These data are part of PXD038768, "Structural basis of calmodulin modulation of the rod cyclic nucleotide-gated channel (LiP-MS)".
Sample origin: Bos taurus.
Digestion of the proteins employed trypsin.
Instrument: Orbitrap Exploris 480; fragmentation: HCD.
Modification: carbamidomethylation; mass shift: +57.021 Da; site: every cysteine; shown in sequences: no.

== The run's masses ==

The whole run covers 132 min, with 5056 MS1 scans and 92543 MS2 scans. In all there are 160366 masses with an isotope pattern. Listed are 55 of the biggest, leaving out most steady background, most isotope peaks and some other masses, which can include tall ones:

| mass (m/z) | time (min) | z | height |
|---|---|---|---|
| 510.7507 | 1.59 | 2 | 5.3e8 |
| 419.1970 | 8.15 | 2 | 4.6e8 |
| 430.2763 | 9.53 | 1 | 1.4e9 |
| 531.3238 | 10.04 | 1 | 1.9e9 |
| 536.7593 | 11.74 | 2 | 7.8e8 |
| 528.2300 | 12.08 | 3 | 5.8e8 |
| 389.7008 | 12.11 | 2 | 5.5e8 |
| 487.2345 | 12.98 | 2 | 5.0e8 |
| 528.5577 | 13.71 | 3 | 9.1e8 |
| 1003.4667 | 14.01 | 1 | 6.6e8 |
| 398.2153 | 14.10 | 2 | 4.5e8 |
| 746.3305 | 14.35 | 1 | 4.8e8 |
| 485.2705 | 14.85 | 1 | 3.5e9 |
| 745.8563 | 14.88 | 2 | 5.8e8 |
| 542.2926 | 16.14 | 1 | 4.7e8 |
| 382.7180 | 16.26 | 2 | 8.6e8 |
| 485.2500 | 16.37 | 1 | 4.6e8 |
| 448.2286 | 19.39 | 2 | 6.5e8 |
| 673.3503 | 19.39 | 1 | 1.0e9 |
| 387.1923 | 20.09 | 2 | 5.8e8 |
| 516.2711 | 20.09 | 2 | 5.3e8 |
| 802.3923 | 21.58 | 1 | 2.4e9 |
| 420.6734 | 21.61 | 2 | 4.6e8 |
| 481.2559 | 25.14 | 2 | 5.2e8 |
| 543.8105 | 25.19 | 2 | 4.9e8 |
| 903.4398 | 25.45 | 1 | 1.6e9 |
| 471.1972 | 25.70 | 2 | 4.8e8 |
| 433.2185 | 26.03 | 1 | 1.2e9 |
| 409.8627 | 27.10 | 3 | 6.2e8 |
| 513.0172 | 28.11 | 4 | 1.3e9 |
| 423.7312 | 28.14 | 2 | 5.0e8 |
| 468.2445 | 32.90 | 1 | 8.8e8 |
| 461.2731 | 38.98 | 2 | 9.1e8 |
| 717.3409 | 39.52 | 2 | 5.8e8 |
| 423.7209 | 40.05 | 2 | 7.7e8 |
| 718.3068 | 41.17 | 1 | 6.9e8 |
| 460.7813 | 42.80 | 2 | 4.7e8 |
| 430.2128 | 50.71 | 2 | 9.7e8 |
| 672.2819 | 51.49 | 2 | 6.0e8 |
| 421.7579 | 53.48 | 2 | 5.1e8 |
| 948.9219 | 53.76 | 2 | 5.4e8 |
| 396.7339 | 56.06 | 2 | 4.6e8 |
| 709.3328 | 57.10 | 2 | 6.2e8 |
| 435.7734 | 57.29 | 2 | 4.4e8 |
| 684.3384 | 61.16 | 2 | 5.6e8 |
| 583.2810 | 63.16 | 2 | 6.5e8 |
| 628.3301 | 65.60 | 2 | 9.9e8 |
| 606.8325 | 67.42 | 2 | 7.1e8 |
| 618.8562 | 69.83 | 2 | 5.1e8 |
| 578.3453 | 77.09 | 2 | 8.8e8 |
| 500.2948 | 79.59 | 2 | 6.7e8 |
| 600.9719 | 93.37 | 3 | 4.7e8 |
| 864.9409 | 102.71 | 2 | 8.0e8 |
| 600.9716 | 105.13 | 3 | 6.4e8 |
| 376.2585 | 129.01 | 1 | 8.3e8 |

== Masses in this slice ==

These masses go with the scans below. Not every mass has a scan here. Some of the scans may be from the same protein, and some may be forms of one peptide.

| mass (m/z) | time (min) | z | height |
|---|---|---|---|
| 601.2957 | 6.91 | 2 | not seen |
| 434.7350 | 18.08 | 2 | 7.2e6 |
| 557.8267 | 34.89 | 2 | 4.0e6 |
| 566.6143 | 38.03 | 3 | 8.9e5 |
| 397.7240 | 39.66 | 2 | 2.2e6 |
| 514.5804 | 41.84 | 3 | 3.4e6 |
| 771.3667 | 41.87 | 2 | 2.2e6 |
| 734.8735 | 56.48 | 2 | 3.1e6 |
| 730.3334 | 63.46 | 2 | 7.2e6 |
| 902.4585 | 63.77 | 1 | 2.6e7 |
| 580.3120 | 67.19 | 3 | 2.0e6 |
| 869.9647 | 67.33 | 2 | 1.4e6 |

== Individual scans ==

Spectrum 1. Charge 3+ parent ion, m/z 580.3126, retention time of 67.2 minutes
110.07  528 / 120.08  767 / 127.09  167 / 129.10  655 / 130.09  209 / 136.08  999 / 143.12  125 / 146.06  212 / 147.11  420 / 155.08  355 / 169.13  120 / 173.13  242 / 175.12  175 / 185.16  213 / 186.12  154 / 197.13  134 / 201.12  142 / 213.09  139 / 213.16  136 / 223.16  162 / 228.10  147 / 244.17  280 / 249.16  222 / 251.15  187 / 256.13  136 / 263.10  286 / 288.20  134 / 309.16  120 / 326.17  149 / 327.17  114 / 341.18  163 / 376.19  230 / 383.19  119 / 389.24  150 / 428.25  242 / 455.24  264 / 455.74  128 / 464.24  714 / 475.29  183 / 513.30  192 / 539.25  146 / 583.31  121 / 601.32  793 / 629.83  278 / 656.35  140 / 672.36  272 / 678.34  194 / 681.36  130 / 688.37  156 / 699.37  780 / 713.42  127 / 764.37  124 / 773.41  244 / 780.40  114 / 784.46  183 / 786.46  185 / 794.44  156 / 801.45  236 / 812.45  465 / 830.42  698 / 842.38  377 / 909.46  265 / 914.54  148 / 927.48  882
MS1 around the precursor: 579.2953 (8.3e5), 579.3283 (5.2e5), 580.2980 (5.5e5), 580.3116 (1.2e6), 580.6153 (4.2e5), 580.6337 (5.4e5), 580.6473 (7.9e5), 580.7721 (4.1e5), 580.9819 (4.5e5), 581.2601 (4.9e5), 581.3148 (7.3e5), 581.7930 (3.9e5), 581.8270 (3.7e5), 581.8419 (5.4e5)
Fragment assignments:
147.11	y1 +K
389.24	y3 +LE
601.32	y5 +PD
672.36	y6 +A
773.41	y7 +T
830.42	y8 +G
927.48	y9 +P
464.24	y9 2+
513.30	b5
699.37	b7 +EG
812.45	b8 +L
129.10	y1-H2O
130.09	y1-NH3
583.31	y5-H2O
909.46	y9-H2O
455.24	y9-H2O 2+
681.36	b7-H2O
341.18	b7-H2O 2+
794.44	b8-H2O
784.46	a8
127.09	internal PG-CO
155.08	internal PG
169.13	internal PV-CO
197.13	internal PV
213.09	internal PD
256.13	internal PGT
326.17	internal PVE
327.17	internal PGTA
383.19	internal PVEG
539.25	internal PGTAPD
Call: KTSPVEGLPGTAPDLEK 0.99
Protein: Calcium-transporting ATPase (ATP2B2, A0AAA9TEJ1)

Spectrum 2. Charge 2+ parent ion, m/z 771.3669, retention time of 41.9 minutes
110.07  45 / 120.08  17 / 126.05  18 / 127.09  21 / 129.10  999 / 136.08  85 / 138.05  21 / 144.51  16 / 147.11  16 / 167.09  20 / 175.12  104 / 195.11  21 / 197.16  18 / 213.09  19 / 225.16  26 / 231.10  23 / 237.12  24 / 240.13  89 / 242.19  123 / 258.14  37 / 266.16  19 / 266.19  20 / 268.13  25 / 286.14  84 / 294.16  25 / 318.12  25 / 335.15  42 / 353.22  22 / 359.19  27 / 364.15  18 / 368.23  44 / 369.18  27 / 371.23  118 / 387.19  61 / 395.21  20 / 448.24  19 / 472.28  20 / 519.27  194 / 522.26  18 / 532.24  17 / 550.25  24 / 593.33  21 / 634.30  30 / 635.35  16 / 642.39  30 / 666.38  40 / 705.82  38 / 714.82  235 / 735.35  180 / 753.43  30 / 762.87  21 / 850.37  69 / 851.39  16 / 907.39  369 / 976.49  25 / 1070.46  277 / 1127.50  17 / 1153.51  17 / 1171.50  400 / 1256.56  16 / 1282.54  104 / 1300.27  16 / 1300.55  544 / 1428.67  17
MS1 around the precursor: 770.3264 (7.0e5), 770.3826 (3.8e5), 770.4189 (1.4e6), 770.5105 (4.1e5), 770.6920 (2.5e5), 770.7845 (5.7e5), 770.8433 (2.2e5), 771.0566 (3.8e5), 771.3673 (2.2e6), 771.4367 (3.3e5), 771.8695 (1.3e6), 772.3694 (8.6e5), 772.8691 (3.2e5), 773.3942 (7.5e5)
Fragment assignments:
175.12	y1 +R
335.15	y2 +C
448.24	y3 +I
519.27	y4 +A
634.30	y5 +D
735.35	y6 +T
850.37	y7 +D
907.39	y8 +G
1070.46	y9 +Y
1171.50	y10 +T
1300.55	y11 +E
714.82	y12 2+ +K
242.19	b2 +IK
371.23	b3 +E
472.28	b4 +T
635.35	b5 +Y
318.12	y2-NH3
1282.54	y11-H2O
705.82	y12-H2O 2+
225.16	b2-NH3
353.22	b3-H2O
213.09	internal ET-H2O
231.10	internal ET
240.13	internal KE-H2O
258.14	internal KE
359.19	internal KET
136.08	immonium Y
Call: IKETYGDTDAICR 0.99
Protein: Calcium-transporting ATPase (ATP2B2, A0AAA9TEJ1)

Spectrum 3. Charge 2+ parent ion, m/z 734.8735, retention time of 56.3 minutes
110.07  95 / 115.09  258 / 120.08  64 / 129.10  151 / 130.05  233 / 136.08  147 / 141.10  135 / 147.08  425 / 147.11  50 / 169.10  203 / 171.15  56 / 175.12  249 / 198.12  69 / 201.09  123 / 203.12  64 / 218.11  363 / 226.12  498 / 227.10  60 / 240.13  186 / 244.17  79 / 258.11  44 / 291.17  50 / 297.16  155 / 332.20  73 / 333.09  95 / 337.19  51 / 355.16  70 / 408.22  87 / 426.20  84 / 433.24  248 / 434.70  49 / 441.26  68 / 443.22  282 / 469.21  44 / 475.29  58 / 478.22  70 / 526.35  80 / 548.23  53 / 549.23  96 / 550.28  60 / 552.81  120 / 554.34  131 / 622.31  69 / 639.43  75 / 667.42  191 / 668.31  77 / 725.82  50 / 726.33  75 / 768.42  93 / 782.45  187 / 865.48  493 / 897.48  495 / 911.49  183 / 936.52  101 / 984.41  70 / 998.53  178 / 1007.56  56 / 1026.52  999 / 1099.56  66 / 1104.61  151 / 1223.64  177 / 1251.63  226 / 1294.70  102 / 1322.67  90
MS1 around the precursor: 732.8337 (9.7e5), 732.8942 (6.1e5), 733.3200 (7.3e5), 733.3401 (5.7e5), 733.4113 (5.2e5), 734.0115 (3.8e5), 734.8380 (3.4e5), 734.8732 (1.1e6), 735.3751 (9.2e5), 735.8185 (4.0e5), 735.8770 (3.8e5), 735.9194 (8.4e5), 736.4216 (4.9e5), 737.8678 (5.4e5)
Fragment assignments:
147.08	y1 +Q
218.11	y2 +A
443.22	y4 +PQ
441.26	b4
554.34	b5 +I
667.42	b6 +I
782.45	b7 +D
897.48	b8 +D
1026.52	b9 +E
1251.63	b11 +PQ
1322.67	b12 +A
130.05	y1-NH3
201.09	y2-NH3
426.20	y4-NH3
526.35	a5
639.43	a6
998.53	a9
1223.64	a11
297.16	internal PQA
355.16	internal EPQ
Call: RGVQIIDDEPQAQ 0.99
Protein: Ras-related protein Rab-21 (RAB21, Q17R06)

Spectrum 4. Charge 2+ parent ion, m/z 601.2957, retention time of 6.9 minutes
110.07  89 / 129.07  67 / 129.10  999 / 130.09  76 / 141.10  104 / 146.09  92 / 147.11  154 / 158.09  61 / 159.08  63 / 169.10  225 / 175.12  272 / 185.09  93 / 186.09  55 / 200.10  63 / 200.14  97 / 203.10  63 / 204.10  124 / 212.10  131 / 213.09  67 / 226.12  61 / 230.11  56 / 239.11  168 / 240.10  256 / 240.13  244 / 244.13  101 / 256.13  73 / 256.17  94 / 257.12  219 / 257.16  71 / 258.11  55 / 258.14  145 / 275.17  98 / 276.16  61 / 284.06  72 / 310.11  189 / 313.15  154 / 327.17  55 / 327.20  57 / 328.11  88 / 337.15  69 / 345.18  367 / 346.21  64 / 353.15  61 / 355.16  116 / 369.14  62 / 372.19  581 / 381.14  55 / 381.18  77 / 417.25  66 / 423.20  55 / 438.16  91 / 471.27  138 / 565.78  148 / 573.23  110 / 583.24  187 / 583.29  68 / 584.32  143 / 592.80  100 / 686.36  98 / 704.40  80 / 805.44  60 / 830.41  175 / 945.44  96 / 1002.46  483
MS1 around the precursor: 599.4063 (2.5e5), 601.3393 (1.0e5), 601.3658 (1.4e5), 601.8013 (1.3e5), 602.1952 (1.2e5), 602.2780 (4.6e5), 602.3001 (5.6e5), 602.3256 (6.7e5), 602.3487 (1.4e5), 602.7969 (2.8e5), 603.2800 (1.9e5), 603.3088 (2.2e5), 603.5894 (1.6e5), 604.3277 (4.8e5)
Fragment assignments:
175.12	y1 +R
471.27	y5
686.36	y7 +SQ
830.41	y9 +GS
945.44	y10 +N[Deamidated]
1002.46	y11 +G
565.78	y12 2+ +K
200.14	b2 +AK
257.16	b3 +G
372.19	b4 +N[Deamidated]
158.09	y1-NH3
240.13	b3-NH3
355.16	b4-NH3
200.10	internal GAA
226.12	internal PGA
313.15	internal SQP
Call: AKGN[Deamidated]GSSQPGAAR 0.90
Protein: Ras-related protein Rab-21 (RAB21, Q17R06)

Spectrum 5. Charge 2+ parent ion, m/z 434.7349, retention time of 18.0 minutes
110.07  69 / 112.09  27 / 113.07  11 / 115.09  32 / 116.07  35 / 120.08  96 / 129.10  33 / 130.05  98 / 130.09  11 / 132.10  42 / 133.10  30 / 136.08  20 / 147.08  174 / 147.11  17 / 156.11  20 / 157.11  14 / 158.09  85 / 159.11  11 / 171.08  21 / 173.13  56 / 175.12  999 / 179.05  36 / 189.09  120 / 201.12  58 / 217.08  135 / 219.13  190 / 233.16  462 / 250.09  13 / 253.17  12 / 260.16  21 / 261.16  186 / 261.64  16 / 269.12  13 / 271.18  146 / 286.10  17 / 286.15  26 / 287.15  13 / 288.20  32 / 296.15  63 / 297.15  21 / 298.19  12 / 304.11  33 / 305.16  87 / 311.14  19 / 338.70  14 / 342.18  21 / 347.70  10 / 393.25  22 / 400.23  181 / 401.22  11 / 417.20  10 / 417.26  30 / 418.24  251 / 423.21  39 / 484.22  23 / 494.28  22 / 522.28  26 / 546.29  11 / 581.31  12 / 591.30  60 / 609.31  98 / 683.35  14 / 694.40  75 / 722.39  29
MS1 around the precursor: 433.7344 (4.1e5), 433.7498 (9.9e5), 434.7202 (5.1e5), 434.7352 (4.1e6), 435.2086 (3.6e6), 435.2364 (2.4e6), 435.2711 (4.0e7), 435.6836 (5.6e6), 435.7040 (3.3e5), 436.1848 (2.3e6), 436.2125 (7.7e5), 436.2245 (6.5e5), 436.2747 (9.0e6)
Fragment assignments:
147.08	y1 +Q
260.16	y2 +I
286.15	b2 +ER
423.21	b3 +H
522.28	b4 +V
261.64	b4 2+
609.31	b5 +S
305.16	b5 2+
722.39	b6 +I
130.05	y1-NH3
269.12	b2-NH3
591.30	b5-H2O
296.15	b5-H2O 2+
494.28	a4
581.31	a5
694.40	a6
110.07	immonium H
112.09	immonium R-NH3
Call: ERHVSIQ 0.85; alternatively REHVSIQ 0.05
Protein: Ras-related protein Rab-21 (RAB21, Q17R06)

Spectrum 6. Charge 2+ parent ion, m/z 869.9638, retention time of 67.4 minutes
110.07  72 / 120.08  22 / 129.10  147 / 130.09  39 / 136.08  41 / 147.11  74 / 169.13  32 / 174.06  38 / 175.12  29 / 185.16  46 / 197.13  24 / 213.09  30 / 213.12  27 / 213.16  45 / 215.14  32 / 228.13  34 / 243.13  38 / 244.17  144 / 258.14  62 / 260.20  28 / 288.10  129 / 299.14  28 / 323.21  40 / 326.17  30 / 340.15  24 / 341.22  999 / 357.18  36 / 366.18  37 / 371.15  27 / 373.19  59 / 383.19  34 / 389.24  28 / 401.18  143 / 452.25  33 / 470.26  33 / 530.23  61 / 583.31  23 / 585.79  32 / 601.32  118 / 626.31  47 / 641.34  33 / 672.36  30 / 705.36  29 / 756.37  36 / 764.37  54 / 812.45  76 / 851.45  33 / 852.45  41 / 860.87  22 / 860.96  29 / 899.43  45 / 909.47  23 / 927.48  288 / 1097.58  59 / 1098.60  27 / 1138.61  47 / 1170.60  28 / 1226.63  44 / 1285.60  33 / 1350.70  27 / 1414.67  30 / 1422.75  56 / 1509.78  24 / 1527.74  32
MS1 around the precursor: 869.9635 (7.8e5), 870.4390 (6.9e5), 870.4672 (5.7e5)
Same neutral mass as scan 1, at another charge and at about the same time. Shared peaks include scan 1's b8, y1, y3, y5, y6 and y9.
Fragment assignments:
147.11	y1 +K
389.24	y3 +LE
601.32	y5 +PD
672.36	y6 +A
927.48	y9 +PGT
1097.58	y11 +GL
1226.63	y12 +E
1422.75	y14 +PV
1509.78	y15 +S
812.45	b8
1138.61	b12
1350.70	b14 +PD
129.10	y1-H2O
130.09	y1-NH3
258.14	y2-H2O
583.31	y5-H2O
909.47	y9-H2O
213.12	b2-NH3
860.96	p-H2O 2+
326.17	internal PVE
383.19	internal PVEG
Call: KTSPVEGLPGTAPDLEK 0.99
Protein: Calcium-transporting ATPase (ATP2B2, A0AAA9TEJ1)

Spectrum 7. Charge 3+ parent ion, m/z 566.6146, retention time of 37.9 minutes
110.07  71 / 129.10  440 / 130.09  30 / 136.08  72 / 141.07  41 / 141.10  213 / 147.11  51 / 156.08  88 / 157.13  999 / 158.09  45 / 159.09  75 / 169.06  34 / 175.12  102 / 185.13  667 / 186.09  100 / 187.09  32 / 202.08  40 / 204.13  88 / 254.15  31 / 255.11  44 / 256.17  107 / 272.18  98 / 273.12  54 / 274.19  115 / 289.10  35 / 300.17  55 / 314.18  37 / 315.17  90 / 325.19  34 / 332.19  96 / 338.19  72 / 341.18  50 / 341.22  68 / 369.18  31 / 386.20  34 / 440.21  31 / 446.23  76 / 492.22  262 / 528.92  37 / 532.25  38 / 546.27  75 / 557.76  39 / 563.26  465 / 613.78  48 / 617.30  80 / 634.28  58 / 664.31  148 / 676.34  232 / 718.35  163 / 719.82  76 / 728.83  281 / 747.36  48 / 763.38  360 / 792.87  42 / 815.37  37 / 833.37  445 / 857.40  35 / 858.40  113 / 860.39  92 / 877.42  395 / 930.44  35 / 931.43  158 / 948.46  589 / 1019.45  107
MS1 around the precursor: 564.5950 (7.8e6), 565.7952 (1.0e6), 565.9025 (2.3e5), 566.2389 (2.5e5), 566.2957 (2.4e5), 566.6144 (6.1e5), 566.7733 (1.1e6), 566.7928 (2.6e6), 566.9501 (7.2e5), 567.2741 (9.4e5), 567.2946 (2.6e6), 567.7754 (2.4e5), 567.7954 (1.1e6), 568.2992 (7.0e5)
Fragment assignments:
175.12	y1 +R
338.19	y5 2+
446.23	y7 2+ +TD
532.25	y9 2+ +GD
613.78	y10 2+ +Y
664.31	y11 2+ +T
728.83	y12 2+ +E
792.87	y13 2+ +K
528.92	y13 3+
158.09	y1-NH3
719.82	y12-H2O 2+
136.08	immonium Y
Call: IKETYGDTDAICRR 0.90
Protein: Calcium-transporting ATPase (ATP2B2, A0AAA9TEJ1)

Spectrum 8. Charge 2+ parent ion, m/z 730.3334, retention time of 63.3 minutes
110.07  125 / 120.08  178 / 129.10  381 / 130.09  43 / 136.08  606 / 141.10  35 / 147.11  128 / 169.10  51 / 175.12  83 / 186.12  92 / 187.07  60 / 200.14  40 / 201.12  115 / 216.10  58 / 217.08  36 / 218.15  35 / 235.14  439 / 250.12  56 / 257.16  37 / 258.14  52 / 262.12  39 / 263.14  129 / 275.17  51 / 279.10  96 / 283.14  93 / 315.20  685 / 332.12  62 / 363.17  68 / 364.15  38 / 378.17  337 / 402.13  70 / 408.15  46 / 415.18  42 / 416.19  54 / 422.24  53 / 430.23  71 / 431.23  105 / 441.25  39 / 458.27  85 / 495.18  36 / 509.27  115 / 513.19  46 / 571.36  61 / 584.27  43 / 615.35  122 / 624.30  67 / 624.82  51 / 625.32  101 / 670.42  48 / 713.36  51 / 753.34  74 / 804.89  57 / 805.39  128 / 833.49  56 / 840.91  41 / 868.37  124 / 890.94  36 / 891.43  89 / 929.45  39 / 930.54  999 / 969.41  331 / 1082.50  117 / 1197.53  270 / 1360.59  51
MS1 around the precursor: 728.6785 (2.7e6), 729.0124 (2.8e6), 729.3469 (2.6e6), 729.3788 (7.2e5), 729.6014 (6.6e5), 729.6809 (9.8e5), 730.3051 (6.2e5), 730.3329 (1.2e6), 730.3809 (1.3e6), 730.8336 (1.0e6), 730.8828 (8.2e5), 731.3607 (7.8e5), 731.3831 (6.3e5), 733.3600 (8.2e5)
Fragment assignments:
147.11	y1 +K
275.17	y2 +Q
422.24	y3 +F
509.27	y4 +S
624.30	y5 +D
753.34	y6 +E
868.37	y7 +D
969.41	y8 +T
1082.50	y9 +I
1197.53	y10 +D
1360.59	y11 +Y
263.14	b2 +VY
378.17	b3 +D
129.10	y1-H2O
130.09	y1-NH3
257.16	y2-H2O
258.14	y2-NH3
235.14	a2
363.17	internal SFQ
120.08	immonium F
136.08	immonium Y
Call: VYDITDEDSFQK 0.99
Protein: Ras-related protein Rab-21 (RAB21, Q17R06)

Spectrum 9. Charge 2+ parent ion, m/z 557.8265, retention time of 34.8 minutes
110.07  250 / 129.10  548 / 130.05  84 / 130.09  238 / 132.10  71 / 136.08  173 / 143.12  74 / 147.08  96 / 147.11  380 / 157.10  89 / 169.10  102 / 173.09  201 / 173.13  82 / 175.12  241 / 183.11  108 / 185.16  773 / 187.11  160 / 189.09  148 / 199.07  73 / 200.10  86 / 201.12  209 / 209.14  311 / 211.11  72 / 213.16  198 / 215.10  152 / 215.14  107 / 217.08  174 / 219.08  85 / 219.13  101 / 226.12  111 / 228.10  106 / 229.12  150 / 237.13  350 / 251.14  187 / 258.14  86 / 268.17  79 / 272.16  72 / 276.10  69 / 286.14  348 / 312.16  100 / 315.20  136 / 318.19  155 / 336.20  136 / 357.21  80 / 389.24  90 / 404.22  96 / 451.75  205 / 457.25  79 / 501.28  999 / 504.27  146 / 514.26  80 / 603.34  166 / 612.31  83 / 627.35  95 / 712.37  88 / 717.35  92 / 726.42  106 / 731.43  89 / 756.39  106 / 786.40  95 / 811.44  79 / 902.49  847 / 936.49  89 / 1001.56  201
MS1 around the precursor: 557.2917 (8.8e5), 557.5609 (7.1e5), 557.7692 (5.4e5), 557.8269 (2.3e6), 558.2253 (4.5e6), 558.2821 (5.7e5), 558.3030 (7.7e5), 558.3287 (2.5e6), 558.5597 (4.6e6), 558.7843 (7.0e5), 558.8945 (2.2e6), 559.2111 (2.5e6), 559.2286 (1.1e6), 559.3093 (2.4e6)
Fragment assignments:
147.11	y1 +K
389.24	y3 +LE
504.27	y4 +D
603.34	y5 +V
731.43	y6 +K
902.49	y8 +GN
451.75	y8 2+
1001.56	y9 +V
501.28	y9 2+
213.16	b2 +IV
726.42	b7
129.10	y1-H2O
130.09	y1-NH3
258.14	y2-H2O
357.21	y6-H2O 2+
185.16	a2
157.10	internal VG
187.11	internal VD-CO
201.12	internal DL-CO
215.10	internal VD
229.12	internal DL
Call: IVGNKVDLEK 0.99
Protein: Ras-related protein Rab-21 (RAB21, Q17R06)

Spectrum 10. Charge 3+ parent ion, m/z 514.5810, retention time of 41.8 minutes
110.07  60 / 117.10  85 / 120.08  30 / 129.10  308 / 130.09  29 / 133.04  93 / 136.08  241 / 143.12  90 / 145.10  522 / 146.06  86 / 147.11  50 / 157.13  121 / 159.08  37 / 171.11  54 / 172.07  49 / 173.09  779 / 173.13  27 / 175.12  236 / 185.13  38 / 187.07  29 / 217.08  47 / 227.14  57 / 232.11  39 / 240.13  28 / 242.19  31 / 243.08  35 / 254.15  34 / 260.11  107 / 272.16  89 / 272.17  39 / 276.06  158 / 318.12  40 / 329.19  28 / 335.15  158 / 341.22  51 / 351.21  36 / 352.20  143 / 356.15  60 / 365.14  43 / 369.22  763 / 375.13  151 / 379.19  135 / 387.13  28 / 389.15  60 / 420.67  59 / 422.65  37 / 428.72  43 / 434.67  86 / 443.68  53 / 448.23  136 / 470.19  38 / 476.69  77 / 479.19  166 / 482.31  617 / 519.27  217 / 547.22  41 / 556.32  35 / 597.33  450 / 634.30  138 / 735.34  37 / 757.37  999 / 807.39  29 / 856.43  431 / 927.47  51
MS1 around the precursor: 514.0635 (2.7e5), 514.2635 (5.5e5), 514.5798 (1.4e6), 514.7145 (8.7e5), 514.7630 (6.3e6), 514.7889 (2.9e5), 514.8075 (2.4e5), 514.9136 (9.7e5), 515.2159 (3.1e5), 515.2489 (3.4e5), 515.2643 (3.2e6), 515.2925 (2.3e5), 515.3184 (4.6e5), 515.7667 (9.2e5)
Same neutral mass as scan 2, at another charge and at about the same time. Recurring here: scan 2's b2, y1, y2, y3, y4, y5 and y6.
Fragment assignments:
175.12	y1 +R
335.15	y2 +C
448.23	y3 +I
519.27	y4 +A
634.30	y5 +D
735.34	y6 +T
242.19	b2 +IK
807.39	b7
318.12	y2-NH3
133.04	immonium C(cam)
136.08	immonium Y
Call: IKETYGDTDAICR 0.90
Protein: Calcium-transporting ATPase (ATP2B2, A0AAA9TEJ1)
Further peaks fit a co-eluting peptide: TAVCDIPPR (2+, m/z 514.76): b2 173.09, y2 272.17, y3 369.22, y4 482.31, b5 547.22, y5 597.33, y6 757.37, y7 856.43, y8 927.47

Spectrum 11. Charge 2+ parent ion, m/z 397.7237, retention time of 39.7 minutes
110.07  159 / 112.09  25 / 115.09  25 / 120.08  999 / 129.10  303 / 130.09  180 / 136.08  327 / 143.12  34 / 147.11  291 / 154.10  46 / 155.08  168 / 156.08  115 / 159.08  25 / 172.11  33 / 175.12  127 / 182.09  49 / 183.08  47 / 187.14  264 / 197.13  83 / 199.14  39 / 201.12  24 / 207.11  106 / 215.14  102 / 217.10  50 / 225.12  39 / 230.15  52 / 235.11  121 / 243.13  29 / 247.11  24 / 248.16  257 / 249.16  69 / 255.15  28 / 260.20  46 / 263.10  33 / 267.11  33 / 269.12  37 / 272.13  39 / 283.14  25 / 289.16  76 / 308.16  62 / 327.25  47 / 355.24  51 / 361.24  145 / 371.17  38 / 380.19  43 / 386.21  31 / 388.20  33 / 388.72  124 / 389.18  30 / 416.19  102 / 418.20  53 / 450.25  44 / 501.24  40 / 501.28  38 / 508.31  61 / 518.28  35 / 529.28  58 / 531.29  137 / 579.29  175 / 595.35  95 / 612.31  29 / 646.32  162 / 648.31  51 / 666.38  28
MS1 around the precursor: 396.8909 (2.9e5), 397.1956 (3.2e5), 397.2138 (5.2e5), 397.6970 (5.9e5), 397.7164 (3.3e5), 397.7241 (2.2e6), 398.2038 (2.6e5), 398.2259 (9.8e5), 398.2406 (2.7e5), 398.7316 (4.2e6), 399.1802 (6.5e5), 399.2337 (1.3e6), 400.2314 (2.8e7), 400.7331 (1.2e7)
Fragment assignments:
147.11	y1 +K
248.16	y2 +T
361.24	y3 +L
508.31	y4 +F
595.35	y5 +S
666.38	y6 +A
129.10	y1-H2O
130.09	y1-NH3
230.15	y2-H2O
182.09	b2-H2O
183.08	b2-NH3
269.12	b3-H2O
416.19	b4-H2O
529.28	b5-H2O
172.11	a2
388.72	p-H2O 2+
159.08	internal AS
187.14	internal LT-CO
197.13	internal LT-H2O
207.11	internal SF-CO
215.14	internal LT
217.10	internal SF-H2O
235.11	internal SF
120.08	immonium F
Call: QASFLTK 0.99
Protein: Ras-related protein Rab-21 (RAB21, Q17R06)

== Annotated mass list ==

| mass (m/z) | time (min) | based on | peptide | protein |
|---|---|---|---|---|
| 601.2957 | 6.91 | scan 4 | AKGN[Deamidated]GSSQPGAAR | RAB21 |
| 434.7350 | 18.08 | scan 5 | ERHVSIQ | RAB21 |
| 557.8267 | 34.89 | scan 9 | IVGNKVDLEK | RAB21 |
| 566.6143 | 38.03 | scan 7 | IKETYGDTDAICRR | ATP2B2 |
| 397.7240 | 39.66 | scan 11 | QASFLTK | RAB21 |
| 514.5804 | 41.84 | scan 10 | IKETYGDTDAICR | ATP2B2 |
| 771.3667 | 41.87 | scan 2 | IKETYGDTDAICR | ATP2B2 |
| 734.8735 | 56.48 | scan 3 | RGVQIIDDEPQAQ | RAB21 |
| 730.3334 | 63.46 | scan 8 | VYDITDEDSFQK | RAB21 |
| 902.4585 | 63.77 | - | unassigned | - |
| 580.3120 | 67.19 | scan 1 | KTSPVEGLPGTAPDLEK | ATP2B2 |
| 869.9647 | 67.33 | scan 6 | KTSPVEGLPGTAPDLEK | ATP2B2 |

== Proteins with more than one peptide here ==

- Scans 1, 2, 6, 7 and 10: 3 peptides of Calcium-transporting ATPase (ATP2B2, A0AAA9TEJ1). These scans cover residues 46-59 and 61-77 of its 1243 residues.
- Scans 3, 4, 5, 8, 9 and 11: 6 peptides of Ras-related protein Rab-21 (RAB21, Q17R06). These scans cover residues 50-56, 95-106, 126-142 and 187-212 of its 222 residues.